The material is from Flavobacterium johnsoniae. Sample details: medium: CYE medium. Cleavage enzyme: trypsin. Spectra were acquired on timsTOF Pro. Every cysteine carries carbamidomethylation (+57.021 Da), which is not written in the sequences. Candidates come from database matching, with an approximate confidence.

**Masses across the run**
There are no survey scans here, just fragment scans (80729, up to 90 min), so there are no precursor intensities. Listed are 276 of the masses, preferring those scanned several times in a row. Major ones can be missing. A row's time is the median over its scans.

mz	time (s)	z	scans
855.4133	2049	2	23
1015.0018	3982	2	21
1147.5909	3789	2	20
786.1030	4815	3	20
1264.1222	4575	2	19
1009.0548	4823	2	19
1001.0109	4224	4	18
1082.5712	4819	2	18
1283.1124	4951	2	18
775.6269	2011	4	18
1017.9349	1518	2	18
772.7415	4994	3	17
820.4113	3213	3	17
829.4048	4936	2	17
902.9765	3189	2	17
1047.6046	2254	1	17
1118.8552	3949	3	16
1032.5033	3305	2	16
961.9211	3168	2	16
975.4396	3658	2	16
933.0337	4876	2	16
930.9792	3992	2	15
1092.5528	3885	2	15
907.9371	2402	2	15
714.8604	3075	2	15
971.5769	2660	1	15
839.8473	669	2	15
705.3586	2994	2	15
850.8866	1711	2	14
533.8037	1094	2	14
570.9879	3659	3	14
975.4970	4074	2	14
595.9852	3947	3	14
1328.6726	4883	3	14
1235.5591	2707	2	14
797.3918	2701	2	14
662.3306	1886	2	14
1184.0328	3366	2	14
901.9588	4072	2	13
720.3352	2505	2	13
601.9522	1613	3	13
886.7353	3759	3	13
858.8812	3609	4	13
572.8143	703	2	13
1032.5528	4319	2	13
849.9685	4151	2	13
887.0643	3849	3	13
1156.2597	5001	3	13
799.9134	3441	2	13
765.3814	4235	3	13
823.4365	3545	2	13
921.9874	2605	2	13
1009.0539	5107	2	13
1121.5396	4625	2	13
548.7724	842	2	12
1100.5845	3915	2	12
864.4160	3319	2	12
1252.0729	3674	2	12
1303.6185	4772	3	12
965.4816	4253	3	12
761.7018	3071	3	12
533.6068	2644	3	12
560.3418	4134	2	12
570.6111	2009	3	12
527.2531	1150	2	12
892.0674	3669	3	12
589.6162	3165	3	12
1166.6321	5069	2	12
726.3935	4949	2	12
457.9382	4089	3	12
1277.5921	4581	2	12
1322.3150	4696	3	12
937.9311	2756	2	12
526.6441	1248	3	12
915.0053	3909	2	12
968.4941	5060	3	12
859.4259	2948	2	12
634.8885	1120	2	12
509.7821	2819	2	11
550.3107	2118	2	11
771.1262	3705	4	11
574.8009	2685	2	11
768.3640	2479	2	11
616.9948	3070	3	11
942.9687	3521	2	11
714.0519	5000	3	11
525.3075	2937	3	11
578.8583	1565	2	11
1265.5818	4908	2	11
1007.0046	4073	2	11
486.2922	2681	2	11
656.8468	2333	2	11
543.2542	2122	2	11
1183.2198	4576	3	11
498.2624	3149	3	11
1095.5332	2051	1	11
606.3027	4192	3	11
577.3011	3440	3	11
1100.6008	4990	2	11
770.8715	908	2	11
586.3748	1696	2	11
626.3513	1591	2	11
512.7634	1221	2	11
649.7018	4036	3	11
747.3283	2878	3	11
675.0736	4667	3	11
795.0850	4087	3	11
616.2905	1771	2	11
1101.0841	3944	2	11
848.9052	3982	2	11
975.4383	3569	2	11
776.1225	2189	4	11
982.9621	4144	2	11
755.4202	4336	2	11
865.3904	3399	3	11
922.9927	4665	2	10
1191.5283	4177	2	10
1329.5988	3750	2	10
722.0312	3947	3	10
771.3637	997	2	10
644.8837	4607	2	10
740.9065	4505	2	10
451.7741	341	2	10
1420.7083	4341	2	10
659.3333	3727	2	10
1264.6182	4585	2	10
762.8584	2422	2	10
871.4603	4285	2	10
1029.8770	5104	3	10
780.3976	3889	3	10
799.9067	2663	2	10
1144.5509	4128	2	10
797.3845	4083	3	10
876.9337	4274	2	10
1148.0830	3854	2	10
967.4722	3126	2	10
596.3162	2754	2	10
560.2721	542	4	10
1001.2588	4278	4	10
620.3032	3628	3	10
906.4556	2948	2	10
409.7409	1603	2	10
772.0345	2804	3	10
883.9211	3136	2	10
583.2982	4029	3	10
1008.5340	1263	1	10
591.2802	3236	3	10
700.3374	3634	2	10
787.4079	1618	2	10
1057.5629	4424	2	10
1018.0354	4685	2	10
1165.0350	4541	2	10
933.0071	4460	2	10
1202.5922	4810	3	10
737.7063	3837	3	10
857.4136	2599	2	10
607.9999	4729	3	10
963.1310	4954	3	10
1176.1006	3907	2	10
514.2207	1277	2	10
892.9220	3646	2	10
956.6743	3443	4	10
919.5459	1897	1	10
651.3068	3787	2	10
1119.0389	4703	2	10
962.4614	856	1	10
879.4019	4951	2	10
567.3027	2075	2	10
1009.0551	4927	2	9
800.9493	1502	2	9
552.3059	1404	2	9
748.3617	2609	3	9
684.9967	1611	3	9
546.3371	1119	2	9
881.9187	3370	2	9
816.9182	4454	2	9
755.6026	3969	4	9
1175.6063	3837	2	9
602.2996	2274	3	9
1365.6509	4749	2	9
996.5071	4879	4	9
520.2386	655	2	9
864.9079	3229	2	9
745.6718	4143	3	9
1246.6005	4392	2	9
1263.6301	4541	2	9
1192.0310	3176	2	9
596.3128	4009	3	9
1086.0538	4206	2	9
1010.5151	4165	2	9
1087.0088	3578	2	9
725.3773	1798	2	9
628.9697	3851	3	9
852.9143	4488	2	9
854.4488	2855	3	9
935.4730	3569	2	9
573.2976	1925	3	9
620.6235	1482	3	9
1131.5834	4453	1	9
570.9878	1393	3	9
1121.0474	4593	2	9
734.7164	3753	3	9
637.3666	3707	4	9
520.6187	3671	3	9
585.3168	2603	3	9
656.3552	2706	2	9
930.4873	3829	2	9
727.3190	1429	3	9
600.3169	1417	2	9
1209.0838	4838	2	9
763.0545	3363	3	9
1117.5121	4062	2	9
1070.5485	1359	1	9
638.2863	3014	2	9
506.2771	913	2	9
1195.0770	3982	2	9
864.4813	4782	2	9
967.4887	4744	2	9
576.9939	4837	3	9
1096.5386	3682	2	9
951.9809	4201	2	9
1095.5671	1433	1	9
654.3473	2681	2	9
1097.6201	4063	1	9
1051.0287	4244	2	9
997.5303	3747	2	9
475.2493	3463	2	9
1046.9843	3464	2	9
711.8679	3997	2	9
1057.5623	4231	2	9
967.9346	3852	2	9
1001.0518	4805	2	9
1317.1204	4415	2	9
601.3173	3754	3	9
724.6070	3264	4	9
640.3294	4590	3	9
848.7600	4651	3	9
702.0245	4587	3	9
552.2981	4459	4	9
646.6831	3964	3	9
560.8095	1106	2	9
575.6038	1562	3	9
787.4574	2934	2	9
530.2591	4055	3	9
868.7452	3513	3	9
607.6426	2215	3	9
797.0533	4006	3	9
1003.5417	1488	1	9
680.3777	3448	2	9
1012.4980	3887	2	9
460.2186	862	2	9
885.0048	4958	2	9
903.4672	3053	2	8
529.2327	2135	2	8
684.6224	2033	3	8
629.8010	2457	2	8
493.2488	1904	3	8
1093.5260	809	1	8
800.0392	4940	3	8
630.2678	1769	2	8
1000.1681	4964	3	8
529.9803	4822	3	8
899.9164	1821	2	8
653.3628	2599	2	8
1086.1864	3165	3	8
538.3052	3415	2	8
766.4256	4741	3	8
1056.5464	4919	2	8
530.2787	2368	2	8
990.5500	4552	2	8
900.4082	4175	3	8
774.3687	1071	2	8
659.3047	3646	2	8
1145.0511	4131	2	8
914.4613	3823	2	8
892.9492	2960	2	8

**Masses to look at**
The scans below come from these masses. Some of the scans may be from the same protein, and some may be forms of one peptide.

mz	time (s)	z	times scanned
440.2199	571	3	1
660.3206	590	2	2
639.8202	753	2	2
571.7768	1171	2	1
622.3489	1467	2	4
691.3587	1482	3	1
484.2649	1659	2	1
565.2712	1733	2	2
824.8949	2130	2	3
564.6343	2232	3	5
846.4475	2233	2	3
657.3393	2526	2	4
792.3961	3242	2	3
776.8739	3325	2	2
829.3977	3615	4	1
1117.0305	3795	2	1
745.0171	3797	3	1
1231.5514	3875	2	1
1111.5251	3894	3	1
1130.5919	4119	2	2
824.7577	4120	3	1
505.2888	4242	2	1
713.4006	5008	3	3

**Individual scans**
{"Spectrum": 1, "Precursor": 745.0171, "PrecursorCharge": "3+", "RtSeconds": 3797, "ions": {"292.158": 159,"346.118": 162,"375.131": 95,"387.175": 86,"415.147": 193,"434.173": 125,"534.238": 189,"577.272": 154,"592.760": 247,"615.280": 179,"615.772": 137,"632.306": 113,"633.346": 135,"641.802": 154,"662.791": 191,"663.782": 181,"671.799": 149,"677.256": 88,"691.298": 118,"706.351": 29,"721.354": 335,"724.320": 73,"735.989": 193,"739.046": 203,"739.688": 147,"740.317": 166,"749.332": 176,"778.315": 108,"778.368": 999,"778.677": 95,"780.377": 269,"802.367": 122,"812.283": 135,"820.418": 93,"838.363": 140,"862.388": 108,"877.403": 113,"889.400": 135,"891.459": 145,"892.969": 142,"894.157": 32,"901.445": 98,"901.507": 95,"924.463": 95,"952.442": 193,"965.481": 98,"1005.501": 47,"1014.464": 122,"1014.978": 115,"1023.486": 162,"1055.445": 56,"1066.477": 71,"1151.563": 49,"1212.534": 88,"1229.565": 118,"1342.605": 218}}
What it could be:
#1 STDEYKNINYNIGYTYFK [0.90]
From: Tetratricopeptide TPR_2 repeat protein (Fjoh_2246, A5FHQ3)
Fragment matches: 415.147 is b4-18, 641.802 is y10^2+, 662.791 is b11-18^2+, 671.799 is b11^2+, 721.354 is y5, 724.320 is b6, 778.368 is y6, 838.363 is b7, 891.459 is y7, 965.481 is y15^2+, 1005.501 is y8, 1014.464 is y16-17^2+, 1151.563 is y9-17, 1342.605 is b11

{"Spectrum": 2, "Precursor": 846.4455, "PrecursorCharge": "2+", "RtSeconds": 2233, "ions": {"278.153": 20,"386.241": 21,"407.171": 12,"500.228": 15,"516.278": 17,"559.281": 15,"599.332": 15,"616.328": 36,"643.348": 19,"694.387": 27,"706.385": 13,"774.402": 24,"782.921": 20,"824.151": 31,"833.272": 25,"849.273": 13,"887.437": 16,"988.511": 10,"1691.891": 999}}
What it could be:
#1 KKEETAEAVSVIEMK [0.90]
From: TonB-dependent receptor, plug (Fjoh_3179, A5FF33)
Fragment matches: 278.153 is y2, 386.241 is b3, 616.328 is b5, 643.348 is b12^2+, 706.385 is y6, 887.437 is b8, 988.511 is y9-17, 1691.891 is parent

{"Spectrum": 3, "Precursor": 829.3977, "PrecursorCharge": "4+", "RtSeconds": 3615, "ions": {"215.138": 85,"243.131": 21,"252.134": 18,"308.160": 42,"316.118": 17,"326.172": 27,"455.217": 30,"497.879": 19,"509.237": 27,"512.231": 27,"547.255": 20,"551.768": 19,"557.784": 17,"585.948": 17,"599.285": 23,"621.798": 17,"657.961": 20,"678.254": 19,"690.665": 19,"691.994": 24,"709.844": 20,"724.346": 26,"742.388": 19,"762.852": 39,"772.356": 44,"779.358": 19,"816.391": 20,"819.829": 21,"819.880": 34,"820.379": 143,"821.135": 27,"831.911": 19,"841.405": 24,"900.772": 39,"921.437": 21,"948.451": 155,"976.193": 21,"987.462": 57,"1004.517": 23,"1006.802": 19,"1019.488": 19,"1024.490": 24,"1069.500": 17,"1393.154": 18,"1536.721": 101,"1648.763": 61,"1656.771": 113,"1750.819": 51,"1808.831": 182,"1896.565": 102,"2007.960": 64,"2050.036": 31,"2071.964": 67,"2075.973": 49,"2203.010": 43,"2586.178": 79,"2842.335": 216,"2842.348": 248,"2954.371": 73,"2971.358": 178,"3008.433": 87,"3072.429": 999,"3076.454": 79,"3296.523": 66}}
What it could be:
#1 EITEGSIFHVETYGLNAM[Oxidation]GSHANQLSAHER [0.90]
From: Quinol:cytochrome c oxidoreductase monoheme cytochrome subunit (SAMN05444388_101277, A0A1M6RCA4)
Fragment matches: 215.138 is a2, 243.131 is b2, 326.172 is b3-18, 455.217 is b4-18, 512.231 is b5-18, 599.285 is y5, 621.798 is b11^2+, 762.852 is y14^2+, 819.880 is y15^2+, 1024.490 is b19-18^2+, 1393.154 is y25^2+, 1536.721 is y28^2+, 1808.831 is y17, 2586.178 is b24-17, 2842.335 is y26, 2954.371 is y27-17, 2971.358 is y27, 3072.429 is y28

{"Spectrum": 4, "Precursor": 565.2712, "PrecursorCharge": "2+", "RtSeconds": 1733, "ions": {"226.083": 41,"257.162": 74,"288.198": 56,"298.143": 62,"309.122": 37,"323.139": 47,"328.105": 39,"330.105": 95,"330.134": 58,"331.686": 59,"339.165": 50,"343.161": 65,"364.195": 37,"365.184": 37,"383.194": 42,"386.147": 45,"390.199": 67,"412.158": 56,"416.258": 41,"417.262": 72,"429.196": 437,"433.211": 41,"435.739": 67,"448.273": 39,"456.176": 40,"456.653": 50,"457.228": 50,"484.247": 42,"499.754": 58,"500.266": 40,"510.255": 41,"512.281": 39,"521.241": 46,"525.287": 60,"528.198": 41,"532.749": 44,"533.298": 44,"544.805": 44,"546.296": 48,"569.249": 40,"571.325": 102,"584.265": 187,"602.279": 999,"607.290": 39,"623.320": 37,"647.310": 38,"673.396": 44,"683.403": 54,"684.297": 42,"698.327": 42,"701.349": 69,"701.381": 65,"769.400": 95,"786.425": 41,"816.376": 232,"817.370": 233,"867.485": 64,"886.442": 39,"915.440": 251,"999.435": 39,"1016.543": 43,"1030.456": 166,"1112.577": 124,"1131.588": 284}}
What it could be:
#1 VDVDVPDDAGK [0.99]
From: TonB-dependent receptor, plug (Fjoh_3179, A5FF33)
Fragment matches: 257.162 is y3-18, 390.199 is y4, 429.196 is b4, 456.176 is internal PDDAG, 510.255 is b5-18, 584.265 is y6-18, 602.279 is y6, 701.349 is y7, 816.376 is y8, 915.440 is y9, 1030.456 is y10

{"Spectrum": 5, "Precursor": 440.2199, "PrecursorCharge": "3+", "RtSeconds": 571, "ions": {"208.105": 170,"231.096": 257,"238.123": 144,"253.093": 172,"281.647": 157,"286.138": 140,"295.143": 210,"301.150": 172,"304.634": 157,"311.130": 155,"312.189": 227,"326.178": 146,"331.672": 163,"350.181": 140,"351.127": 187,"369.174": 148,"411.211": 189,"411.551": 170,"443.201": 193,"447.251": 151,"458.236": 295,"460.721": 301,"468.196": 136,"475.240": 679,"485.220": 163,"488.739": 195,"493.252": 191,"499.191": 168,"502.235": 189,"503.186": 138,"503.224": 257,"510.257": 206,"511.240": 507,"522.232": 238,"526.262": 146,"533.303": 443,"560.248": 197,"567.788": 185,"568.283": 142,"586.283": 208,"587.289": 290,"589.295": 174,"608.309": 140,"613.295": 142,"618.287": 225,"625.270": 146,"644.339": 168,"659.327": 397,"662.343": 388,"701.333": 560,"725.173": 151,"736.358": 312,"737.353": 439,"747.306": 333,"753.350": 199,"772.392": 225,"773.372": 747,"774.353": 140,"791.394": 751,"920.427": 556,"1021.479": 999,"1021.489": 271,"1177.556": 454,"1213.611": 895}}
What it could be:
#1 SPLTEEEKNSGK [0.99]
From: Quinol:cytochrome c oxidoreductase monoheme cytochrome subunit (SAMN05444388_101277, A0A1M6RCA4)
Fragment matches: 312.189 is internal PLT, 331.672 is y6^2+, 411.211 is y11^3+, 460.721 is y8^2+, 502.235 is y9-18^2+, 510.257 is b5-18, 511.240 is y9^2+, 533.303 is y5, 567.788 is y10^2+, 644.339 is y6-18, 662.343 is y6, 773.372 is y7-18, 774.353 is y7-17, 791.394 is y7, 920.427 is y8, 1021.479 is y9, 1213.611 is y11-18

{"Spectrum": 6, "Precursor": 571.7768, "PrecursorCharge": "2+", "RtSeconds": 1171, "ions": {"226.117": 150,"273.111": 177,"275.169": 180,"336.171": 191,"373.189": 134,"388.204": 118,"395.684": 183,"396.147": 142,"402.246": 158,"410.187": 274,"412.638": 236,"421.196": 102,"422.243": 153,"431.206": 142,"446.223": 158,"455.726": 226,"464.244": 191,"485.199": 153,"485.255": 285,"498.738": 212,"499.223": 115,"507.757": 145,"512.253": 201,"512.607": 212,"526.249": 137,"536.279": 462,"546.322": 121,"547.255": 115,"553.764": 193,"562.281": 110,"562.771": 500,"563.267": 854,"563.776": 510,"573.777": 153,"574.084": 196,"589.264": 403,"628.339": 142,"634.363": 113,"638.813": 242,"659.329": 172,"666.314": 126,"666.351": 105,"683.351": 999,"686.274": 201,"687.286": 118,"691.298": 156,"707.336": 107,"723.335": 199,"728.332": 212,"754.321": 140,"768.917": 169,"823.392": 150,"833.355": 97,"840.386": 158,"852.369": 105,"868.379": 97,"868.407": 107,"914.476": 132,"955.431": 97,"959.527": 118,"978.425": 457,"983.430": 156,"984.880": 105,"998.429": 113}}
What it could be:
#1 ESDKFNFQK [0.95]
From: Tetratricopeptide TPR_2 repeat protein (Fjoh_2246, A5FHQ3)
Fragment matches: 275.169 is y2, 422.243 is y3, 498.738 is y8-17^2+, 536.279 is y4, 562.771 is parent-18^2+, 563.267 is parent-17^2+, 589.264 is b5-18, 666.314 is y5-17, 683.351 is y5, 840.386 is a7, 868.379 is b7, 978.425 is b8-18

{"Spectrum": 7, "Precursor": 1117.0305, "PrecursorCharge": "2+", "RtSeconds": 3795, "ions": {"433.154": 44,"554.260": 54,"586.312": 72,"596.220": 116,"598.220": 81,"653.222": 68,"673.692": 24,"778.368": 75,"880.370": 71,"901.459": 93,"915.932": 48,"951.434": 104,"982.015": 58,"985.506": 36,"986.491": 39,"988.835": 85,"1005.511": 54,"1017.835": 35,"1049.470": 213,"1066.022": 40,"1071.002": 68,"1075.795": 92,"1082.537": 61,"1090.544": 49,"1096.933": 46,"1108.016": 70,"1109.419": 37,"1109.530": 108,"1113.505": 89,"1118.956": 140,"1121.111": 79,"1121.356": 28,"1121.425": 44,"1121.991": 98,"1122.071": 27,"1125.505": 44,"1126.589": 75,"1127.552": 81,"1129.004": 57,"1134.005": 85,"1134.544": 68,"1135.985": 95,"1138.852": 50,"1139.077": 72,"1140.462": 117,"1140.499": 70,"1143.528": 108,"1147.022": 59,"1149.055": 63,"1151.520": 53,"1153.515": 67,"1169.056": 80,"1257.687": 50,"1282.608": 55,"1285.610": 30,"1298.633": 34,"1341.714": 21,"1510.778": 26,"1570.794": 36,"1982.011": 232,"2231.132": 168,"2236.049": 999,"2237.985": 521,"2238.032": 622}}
What it could be:
#1 STDEYKNINYNIGYTYFK [0.90]
From: Tetratricopeptide TPR_2 repeat protein (Fjoh_2246, A5FHQ3)
Fragment matches: 433.154 is b4, 596.220 is b5, 778.368 is y6, 951.434 is b8, 1005.511 is y8, 1108.016 is parent-18^2+, 1151.520 is y9-17, 1282.608 is y10

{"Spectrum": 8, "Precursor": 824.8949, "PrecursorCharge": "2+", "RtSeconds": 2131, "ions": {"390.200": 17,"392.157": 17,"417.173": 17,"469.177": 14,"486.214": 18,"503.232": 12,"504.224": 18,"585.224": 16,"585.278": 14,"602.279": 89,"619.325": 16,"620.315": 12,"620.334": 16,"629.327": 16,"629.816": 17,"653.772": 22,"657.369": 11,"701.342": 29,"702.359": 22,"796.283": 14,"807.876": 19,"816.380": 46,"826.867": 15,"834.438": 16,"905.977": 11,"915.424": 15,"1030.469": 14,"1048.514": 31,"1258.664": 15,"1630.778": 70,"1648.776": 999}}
Against scan 4, the neutral mass is about 519.25 Da heavier. Shared peaks include scan 4's y4, y6, y7, y8, y9 and y10.
What it could be:
#1 NNYKVDVDVPDDAGK [0.99]
From: TonB-dependent receptor, plug (Fjoh_3179, A5FF33)
Fragment matches: 390.200 is y4, 392.157 is b3, 503.232 is b4-17, 602.279 is y6, 619.325 is b5, 620.315 is y12-18^2+, 629.327 is y12^2+, 701.342 is y7, 816.380 is y8, 915.424 is y9, 1030.469 is y10, 1648.776 is parent

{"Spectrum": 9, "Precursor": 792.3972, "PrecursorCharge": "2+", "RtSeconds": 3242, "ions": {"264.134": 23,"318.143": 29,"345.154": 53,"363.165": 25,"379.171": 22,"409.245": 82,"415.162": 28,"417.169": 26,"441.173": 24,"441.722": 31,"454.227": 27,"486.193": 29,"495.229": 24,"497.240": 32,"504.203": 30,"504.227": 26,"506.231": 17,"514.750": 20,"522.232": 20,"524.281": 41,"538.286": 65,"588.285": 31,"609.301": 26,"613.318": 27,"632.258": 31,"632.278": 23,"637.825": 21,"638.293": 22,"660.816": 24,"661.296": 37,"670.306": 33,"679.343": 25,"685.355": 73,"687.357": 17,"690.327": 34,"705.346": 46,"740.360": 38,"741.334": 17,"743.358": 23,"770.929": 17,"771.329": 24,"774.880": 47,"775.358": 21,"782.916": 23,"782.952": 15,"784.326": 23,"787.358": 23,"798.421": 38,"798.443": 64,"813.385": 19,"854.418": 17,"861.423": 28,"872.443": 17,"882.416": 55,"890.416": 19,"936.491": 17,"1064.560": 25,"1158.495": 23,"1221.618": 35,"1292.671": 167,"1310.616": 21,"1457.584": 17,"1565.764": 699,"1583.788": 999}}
What it could be:
#1 QYASAQHIFEYVK [0.99]
From: Tetratricopeptide TPR_2 repeat protein (Fjoh_2246, A5FHQ3)
Fragment matches: 264.134 is a2, 345.154 is b3-18, 363.165 is b3, 409.245 is y3, 504.203 is b5-17, 514.750 is b9-18^2+, 538.286 is y4, 588.285 is b10^2+, 632.258 is b6-17, 637.825 is y11-18^2+, 660.816 is b11-18^2+, 661.296 is b11-17^2+, 685.355 is y5, 798.443 is y6, 882.416 is b8-17, 1221.618 is y10, 1292.671 is y11, 1583.788 is parent

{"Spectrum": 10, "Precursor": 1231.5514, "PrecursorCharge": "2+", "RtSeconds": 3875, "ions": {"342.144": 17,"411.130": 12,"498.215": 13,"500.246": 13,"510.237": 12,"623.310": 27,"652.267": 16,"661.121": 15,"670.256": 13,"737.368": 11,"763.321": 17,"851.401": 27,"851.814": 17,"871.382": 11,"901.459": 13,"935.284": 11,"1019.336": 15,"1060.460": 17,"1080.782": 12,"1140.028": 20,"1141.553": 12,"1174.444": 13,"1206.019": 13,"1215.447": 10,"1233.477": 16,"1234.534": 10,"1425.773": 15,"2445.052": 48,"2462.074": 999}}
What it could be:
#1 GEISESTGPSDTYTWNNDVFSR [0.60]
#2 something unlisted [0.40]
From: TonB-dependent receptor, plug (Fjoh_3179, A5FF33), if the peptide is right
Fragment matches: 498.215 is b5-18, 623.310 is y5, 737.368 is y6, 851.401 is y7, 871.382 is y15-17^2+, 1060.460 is b11, 2462.074 is parent

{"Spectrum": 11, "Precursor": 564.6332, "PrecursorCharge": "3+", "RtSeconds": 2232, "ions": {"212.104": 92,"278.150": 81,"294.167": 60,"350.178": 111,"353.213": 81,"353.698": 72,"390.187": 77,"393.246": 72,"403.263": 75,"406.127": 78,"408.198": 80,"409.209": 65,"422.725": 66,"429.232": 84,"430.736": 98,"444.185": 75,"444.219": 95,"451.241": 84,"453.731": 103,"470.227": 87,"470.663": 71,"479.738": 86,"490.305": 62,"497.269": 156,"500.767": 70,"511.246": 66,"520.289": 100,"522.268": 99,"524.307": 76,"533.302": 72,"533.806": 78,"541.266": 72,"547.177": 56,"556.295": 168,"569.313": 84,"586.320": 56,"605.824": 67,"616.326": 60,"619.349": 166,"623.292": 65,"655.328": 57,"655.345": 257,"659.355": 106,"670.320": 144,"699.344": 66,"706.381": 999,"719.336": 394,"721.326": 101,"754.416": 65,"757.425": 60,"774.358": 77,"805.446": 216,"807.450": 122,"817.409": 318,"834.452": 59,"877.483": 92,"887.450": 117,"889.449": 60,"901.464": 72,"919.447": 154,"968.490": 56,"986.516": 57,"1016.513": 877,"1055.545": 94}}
The same neutral mass as scan 2, at another charge and at about the same time. Recurring here: scan 2's b5, b8, y2 and y6.
What it could be:
#1 KKEETAEAVSVIEMK [0.90]
From: TonB-dependent receptor, plug (Fjoh_3179, A5FF33)
Fragment matches: 278.150 is y2, 353.698 is y6^2+, 429.232 is internal SVIE, 444.219 is b8^2+, 497.269 is b4-18, 520.289 is y4, 616.326 is b5, 619.349 is y5, 706.381 is y6, 805.446 is y7, 887.450 is b8, 968.490 is b9-18, 986.516 is b9, 1055.545 is b10-18

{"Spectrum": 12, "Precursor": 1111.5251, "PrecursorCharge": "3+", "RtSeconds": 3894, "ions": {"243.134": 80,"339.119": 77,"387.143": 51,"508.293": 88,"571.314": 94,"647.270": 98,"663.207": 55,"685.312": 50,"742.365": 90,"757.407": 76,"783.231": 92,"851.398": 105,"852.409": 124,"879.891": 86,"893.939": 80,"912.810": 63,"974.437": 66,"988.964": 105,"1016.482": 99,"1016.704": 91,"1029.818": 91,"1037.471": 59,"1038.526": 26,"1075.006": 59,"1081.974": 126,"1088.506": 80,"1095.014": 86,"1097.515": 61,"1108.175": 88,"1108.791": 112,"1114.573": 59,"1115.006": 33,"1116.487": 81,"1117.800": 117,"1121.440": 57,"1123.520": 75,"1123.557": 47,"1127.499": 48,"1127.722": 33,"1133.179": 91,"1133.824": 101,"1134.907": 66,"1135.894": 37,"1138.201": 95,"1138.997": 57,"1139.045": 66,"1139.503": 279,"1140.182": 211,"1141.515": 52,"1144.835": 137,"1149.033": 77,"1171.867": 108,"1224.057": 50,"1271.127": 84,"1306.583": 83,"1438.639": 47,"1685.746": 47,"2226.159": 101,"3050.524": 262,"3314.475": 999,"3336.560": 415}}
What it could be:
#1 IEGSAGNIKGEISESTGPSDTYTWNNDVFSR via the M+1 peak [0.90]
From: TonB-dependent receptor, plug (Fjoh_3179, A5FF33)
Fragment matches: 243.134 is b2, 508.293 is y4, 742.365 is b8, 851.398 is y7, 852.409 is y7 isotope, 879.891 is y15^2+, 1037.471 is y8, 1038.526 is b11-18, 1081.974 is y19^2+, 1088.506 is b22-18^2+, 1097.515 is b22^2+, 1139.045 is b23-18^2+, 1139.503 is b23-17^2+

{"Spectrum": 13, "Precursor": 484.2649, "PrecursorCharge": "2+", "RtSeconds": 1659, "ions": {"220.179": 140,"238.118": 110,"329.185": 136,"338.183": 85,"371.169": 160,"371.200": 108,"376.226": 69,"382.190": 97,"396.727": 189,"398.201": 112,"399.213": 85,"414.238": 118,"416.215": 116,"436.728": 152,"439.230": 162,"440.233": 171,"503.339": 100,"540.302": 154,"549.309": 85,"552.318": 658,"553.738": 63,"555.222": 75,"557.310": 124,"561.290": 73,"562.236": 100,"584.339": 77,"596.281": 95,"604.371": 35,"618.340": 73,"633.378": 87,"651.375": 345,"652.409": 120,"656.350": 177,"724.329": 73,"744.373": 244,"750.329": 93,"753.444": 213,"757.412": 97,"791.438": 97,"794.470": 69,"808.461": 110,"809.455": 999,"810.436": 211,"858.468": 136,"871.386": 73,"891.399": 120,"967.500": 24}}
What it could be:
#1 SAGTVLTYR [0.99]
From: TonB-dependent receptor, plug (Fjoh_3179, A5FF33)
Fragment matches: 329.185 is internal AGTV, 338.183 is y2, 398.201 is b5-18, 416.215 is b5, 439.230 is y3, 552.318 is y4, 633.378 is y5-18, 651.375 is y5, 791.438 is y7-18, 809.455 is y7

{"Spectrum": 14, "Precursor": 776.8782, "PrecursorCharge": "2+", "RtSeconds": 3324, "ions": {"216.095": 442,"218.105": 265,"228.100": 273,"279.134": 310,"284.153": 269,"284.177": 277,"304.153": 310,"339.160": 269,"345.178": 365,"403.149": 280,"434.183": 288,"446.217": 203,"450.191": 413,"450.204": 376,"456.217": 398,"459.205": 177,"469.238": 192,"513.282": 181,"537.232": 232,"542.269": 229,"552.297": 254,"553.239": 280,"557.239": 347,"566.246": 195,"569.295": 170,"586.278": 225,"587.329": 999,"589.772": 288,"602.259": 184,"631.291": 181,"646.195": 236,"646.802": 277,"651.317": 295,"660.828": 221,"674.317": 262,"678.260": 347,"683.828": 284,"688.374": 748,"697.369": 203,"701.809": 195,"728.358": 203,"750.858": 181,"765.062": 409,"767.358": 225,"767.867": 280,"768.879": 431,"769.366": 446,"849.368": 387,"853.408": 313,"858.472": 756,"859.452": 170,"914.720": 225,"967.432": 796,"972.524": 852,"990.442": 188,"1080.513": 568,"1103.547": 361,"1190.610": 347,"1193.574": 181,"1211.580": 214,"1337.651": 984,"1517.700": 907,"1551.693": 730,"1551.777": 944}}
What it could be:
#1 TNFSMNGLTGNQIR [0.99]
From: TonB-dependent receptor, plug (Fjoh_3179, A5FF33)
Fragment matches: 216.095 is b2, 450.204 is b4, 513.282 is y4-17, 587.329 is y5, 660.828 is y12-17^2+, 678.260 is b6-17, 688.374 is y6, 767.867 is parent-18^2+, 858.472 is y8, 972.524 is y9, 1103.547 is y10, 1190.610 is y11, 1337.651 is y12

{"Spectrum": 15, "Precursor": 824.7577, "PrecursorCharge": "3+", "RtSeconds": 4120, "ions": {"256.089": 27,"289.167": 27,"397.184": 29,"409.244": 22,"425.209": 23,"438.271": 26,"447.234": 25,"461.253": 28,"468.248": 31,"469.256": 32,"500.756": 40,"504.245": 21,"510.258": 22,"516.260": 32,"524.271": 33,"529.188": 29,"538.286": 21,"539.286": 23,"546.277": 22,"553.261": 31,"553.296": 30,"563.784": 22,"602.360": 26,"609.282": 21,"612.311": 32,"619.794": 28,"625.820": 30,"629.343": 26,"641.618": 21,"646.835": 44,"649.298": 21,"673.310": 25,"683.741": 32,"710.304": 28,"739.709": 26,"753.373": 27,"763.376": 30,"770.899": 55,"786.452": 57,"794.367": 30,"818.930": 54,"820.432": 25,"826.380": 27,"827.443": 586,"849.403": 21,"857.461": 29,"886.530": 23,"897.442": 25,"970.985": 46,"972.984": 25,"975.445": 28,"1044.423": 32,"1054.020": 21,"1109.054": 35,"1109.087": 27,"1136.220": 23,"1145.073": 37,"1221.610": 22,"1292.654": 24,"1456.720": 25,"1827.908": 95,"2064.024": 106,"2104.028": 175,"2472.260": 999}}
Against scan 9, this peptide measures about 888.47 Da heavier. Recurring here: scan 9's y3, y4, y10 and y11.
What it could be:
#1 ALALYNDKQYASAQHIFEYVK [0.90]
From: Tetratricopeptide TPR_2 repeat protein (Fjoh_2246, A5FHQ3)
Fragment matches: 409.244 is y3, 468.248 is y7^2+, 500.756 is b9-17^2+, 538.286 is y4, 646.835 is y11^2+, 970.985 is y16^2+, 1109.054 is y18^2+, 1221.610 is y10, 1292.654 is y11, 2064.024 is b18, 2104.028 is y17, 2472.260 is parent

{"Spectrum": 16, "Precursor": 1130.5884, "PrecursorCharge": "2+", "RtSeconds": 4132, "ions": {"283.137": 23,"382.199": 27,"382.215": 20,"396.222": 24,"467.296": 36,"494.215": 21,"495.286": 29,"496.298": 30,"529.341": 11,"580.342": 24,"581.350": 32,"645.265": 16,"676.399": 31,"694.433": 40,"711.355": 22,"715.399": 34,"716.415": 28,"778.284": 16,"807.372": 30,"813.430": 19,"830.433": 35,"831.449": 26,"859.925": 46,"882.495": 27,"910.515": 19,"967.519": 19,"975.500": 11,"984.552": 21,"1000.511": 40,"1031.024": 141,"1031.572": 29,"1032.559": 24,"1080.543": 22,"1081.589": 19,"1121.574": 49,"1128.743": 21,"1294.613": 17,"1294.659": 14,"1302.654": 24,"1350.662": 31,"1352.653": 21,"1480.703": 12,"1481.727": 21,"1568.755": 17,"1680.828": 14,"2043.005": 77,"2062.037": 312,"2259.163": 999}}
What it could be: no peptide assigned

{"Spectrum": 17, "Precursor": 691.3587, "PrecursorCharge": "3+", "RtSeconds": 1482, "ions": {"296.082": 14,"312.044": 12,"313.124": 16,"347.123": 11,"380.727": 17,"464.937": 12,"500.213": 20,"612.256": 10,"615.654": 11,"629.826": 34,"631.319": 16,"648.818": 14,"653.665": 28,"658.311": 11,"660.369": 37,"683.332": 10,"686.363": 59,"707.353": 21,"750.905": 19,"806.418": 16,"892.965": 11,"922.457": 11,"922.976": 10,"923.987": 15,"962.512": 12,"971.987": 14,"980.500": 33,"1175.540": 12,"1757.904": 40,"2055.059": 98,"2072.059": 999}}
What it could be:
#1 INSEEKIPSNNSVIKEDR [0.90]
From: TonB-dependent receptor, plug (Fjoh_3179, A5FF33)
Fragment matches: 615.654 is y16^3+, 629.826 is y11^2+, 648.818 is b12-17^2+, 653.665 is y17^3+, 660.369 is y5, 683.332 is b6-18, 686.363 is y12^2+, 806.418 is y14-17^2+, 922.976 is y16^2+, 980.500 is b9-18, 1757.904 is y15, 2072.059 is parent

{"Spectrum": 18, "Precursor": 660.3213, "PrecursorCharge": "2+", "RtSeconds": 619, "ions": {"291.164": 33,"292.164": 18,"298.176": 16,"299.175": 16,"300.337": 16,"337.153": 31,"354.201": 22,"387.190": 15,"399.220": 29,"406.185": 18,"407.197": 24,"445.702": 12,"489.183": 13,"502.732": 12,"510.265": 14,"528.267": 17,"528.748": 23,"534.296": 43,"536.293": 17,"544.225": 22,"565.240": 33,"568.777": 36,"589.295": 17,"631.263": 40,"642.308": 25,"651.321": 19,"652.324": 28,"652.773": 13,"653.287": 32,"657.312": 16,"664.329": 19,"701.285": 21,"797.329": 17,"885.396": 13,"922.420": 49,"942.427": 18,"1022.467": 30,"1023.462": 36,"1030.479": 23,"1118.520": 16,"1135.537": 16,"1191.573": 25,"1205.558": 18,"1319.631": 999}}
What it could be:
#1 SPLTEEEKN[Deamidated]SGK [0.75]
#2 something unlisted [0.25]
From: Quinol:cytochrome c oxidoreductase monoheme cytochrome subunit (SAMN05444388_101277, A0A1M6RCA4), if the peptide is right
Fragment matches: 291.164 is y3, 298.176 is b3, 399.220 is b4, 502.732 is y9-18^2+, 510.265 is b5-18, 528.267 is b5, 534.296 is y5, 651.321 is parent-18^2+, 657.312 is b6, 1022.467 is y9, 1023.462 is y9 isotope, 1118.520 is y10-17, 1135.537 is y10, 1319.631 is parent

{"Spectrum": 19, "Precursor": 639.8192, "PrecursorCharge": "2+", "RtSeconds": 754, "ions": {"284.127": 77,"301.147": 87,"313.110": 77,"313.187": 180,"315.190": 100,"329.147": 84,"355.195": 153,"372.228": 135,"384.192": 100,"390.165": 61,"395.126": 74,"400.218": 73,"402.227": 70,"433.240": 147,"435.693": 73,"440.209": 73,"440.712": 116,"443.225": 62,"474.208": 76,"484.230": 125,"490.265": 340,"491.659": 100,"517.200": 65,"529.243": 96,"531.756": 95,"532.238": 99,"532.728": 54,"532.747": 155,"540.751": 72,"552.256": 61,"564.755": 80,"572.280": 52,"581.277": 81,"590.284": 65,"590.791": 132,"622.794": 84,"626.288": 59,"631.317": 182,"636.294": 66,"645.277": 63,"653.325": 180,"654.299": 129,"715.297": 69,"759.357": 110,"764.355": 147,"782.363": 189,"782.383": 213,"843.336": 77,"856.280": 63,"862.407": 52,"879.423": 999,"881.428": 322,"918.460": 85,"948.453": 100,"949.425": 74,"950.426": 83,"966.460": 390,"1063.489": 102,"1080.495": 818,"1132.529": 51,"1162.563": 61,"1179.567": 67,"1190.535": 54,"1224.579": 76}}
What it could be:
#1 VVNSPEYGSQAK [0.99]
From: Tetratricopeptide TPR_2 repeat protein (Fjoh_2246, A5FHQ3)
Fragment matches: 313.187 is b3, 390.165 is internal PEY, 400.218 is b4, 433.240 is y4, 440.209 is y8^2+, 490.265 is y5, 531.756 is y10-18^2+, 532.238 is y10-17^2+, 540.751 is y10^2+, 581.277 is y11-18^2+, 590.284 is y11^2+, 631.317 is parent-17^2+, 636.294 is y6-17, 653.325 is y6, 764.355 is y7-18, 782.363 is y7, 862.407 is y8-17, 879.423 is y8, 948.453 is y9-18, 949.425 is y9-17, 950.426 is y9-17 isotope, 966.460 is y9, 1080.495 is y10, 1132.529 is b11, 1179.567 is y11

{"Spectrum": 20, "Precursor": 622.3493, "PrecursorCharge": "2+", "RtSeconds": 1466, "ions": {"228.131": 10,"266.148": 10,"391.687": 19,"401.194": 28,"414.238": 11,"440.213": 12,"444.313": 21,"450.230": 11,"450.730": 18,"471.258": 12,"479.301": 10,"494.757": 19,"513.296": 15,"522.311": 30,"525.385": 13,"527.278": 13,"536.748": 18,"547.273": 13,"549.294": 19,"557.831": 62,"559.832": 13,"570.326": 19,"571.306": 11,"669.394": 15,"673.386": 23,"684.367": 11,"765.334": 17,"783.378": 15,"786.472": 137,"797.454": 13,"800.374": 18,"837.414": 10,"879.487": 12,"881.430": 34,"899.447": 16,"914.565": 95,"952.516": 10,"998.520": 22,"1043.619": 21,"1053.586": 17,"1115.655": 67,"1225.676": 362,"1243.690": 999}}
What it could be:
#1 EAEKLNDVVVK [0.99]
From: TonB-dependent receptor, plug (Fjoh_3179, A5FF33)
Fragment matches: 391.687 is b7-18^2+, 440.213 is b4-18, 444.313 is y4, 450.230 is b8^2+, 471.258 is internal KLND, 513.296 is y9-18^2+, 522.311 is y9^2+, 549.294 is b10^2+, 557.831 is y10^2+, 571.306 is b5, 673.386 is y6, 786.472 is y7, 800.374 is b7, 881.430 is b8-18, 899.447 is b8, 914.565 is y8, 998.520 is b9, 1043.619 is y9, 1243.690 is parent

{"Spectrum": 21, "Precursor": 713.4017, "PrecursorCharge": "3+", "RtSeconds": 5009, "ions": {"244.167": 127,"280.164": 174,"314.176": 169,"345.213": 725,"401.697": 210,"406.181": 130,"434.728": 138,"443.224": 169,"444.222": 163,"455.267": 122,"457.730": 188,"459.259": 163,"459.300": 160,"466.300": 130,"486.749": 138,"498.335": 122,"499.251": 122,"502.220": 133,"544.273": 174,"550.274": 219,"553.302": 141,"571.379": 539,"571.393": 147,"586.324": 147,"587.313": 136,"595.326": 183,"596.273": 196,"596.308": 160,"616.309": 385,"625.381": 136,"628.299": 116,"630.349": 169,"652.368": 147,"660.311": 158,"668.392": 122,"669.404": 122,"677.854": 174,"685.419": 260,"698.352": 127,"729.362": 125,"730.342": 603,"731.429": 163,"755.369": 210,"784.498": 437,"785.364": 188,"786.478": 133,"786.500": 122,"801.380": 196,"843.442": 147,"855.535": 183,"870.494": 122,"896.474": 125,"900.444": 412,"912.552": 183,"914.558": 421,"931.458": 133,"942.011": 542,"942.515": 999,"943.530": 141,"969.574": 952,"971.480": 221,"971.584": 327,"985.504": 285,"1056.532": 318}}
What it could be:
#1 GVVPIEFGADALGGAVNLITPK [0.99]
From: TonB-dependent receptor, plug (Fjoh_3179, A5FF33)
Fragment matches: 244.167 is y2, 345.213 is y3, 466.300 is b5, 544.273 is internal PIEFG, 571.379 is y5, 668.392 is y6-17, 685.419 is y6, 784.498 is y7, 855.535 is y8, 912.552 is y9, 942.011 is y19^2+, 942.515 is y19^2+ isotope, 969.574 is y10, 985.504 is b10, 1056.532 is b11

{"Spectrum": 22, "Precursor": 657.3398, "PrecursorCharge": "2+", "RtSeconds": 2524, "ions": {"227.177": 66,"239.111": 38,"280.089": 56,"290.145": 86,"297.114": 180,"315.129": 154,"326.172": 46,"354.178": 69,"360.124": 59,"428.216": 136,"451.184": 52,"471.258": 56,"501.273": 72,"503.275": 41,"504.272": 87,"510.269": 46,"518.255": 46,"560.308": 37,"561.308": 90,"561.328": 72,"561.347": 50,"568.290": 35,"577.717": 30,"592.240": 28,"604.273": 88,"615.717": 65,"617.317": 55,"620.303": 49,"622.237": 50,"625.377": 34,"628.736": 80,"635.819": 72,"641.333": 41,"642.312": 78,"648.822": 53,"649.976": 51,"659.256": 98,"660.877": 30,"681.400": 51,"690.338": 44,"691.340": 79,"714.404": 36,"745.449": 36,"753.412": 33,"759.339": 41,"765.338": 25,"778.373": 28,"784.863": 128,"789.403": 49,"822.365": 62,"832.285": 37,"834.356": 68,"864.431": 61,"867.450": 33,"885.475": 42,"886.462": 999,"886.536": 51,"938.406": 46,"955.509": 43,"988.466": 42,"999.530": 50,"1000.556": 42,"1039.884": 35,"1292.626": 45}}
What it could be:
#1 EGQLPVEGTIN[Deamidated]R [0.98]
From: Quinol:cytochrome c oxidoreductase monoheme cytochrome subunit (SAMN05444388_101277, A0A1M6RCA4)
Fragment matches: 290.145 is y2, 297.114 is b3-18, 315.129 is b3, 326.172 is internal PVE, 428.216 is b4, 504.272 is y4, 561.308 is y5, 648.822 is parent-17^2+, 690.338 is y6, 789.403 is y7, 886.462 is y8, 999.530 is y9

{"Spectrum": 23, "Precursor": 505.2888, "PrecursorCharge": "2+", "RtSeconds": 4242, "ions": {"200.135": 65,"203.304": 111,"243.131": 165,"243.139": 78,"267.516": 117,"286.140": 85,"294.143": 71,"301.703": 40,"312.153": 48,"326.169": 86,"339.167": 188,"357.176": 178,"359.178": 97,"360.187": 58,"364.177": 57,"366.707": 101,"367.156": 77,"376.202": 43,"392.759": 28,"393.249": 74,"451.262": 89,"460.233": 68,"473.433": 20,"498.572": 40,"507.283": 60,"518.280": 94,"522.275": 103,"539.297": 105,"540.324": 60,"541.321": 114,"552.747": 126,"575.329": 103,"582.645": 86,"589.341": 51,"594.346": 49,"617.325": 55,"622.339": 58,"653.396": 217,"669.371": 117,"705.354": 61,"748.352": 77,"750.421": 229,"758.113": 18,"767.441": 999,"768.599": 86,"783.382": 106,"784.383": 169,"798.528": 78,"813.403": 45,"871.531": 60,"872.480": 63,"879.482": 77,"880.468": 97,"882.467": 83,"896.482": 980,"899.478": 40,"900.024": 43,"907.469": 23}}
What it could be:
#1 LENLFFVK [0.99]
From: TonB-dependent receptor, plug (Fjoh_3179, A5FF33)
Fragment matches: 243.131 is b2, 339.167 is b3-18, 357.176 is b3, 393.249 is y3, 540.324 is y4, 617.325 is b5, 653.396 is y5, 750.421 is y6-17, 767.441 is y6, 896.482 is y7

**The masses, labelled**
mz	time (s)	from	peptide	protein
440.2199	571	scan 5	SPLTEEEKNSGK	Quinol:cytochrome c oxidoreductase monoheme cytochrome subunit (A0A1M6RCA4)
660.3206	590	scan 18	SPLTEEEKN[Deamidated]SGK (uncertain)	Quinol:cytochrome c oxidoreductase monoheme cytochrome subunit (A0A1M6RCA4), if the peptide is right
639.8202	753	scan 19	VVNSPEYGSQAK	Tetratricopeptide TPR_2 repeat protein (A5FHQ3)
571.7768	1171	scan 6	ESDKFNFQK	Tetratricopeptide TPR_2 repeat protein (A5FHQ3)
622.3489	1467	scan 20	EAEKLNDVVVK	TonB-dependent receptor, plug (A5FF33)
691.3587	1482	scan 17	INSEEKIPSNNSVIKEDR	TonB-dependent receptor, plug (A5FF33)
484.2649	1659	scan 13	SAGTVLTYR	TonB-dependent receptor, plug (A5FF33)
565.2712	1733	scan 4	VDVDVPDDAGK	TonB-dependent receptor, plug (A5FF33)
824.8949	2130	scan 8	NNYKVDVDVPDDAGK	TonB-dependent receptor, plug (A5FF33)
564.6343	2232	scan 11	KKEETAEAVSVIEMK	TonB-dependent receptor, plug (A5FF33)
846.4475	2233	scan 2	KKEETAEAVSVIEMK	TonB-dependent receptor, plug (A5FF33)
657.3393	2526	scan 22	EGQLPVEGTIN[Deamidated]R	Quinol:cytochrome c oxidoreductase monoheme cytochrome subunit (A0A1M6RCA4)
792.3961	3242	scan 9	QYASAQHIFEYVK	Tetratricopeptide TPR_2 repeat protein (A5FHQ3)
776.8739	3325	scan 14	TNFSMNGLTGNQIR	TonB-dependent receptor, plug (A5FF33)
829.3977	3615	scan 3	EITEGSIFHVETYGLNAM[Oxidation]GSHANQLSAHER	Quinol:cytochrome c oxidoreductase monoheme cytochrome subunit (A0A1M6RCA4)
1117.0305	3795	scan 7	STDEYKNINYNIGYTYFK	Tetratricopeptide TPR_2 repeat protein (A5FHQ3)
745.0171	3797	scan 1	STDEYKNINYNIGYTYFK	Tetratricopeptide TPR_2 repeat protein (A5FHQ3)
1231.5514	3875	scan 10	GEISESTGPSDTYTWNNDVFSR (uncertain)	TonB-dependent receptor, plug (A5FF33), if the peptide is right
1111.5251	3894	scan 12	IEGSAGNIKGEISESTGPSDTYTWNNDVFSR via the M+1 peak	TonB-dependent receptor, plug (A5FF33)
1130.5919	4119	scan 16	unknown	-
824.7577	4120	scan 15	ALALYNDKQYASAQHIFEYVK	Tetratricopeptide TPR_2 repeat protein (A5FHQ3)
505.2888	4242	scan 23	LENLFFVK	TonB-dependent receptor, plug (A5FF33)
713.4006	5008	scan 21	GVVPIEFGADALGGAVNLITPK	TonB-dependent receptor, plug (A5FF33)

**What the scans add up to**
- Scans 1, 6, 7, 9, 15 and 19: 5 peptides of Tetratricopeptide TPR_2 repeat protein (Fjoh_2246, A5FHQ3). These scans cover residues 37-57, 138-146, 166-177 and 496-513 of its 1004 residues.
- Scans 2, 4, 8, 11, 12, 13, 14, 17, 20, 21 and 23: 10 peptides of TonB-dependent receptor, plug (Fjoh_3179, A5FF33). These scans cover residues 104-114, 121-135, 166-179, 212-233, 280-294, 360-368, 405-435, 496-503 and 509-526 of its 788 residues. Scan 10 may belong here too.
- Scans 3, 5 and 22: 3 peptides of Quinol:cytochrome c oxidoreductase monoheme cytochrome subunit (SAMN05444388_101277, A0A1M6RCA4). These scans cover residues 54-65, 88-99 and 138-167 of its 181 residues. Scan 18 may belong here too.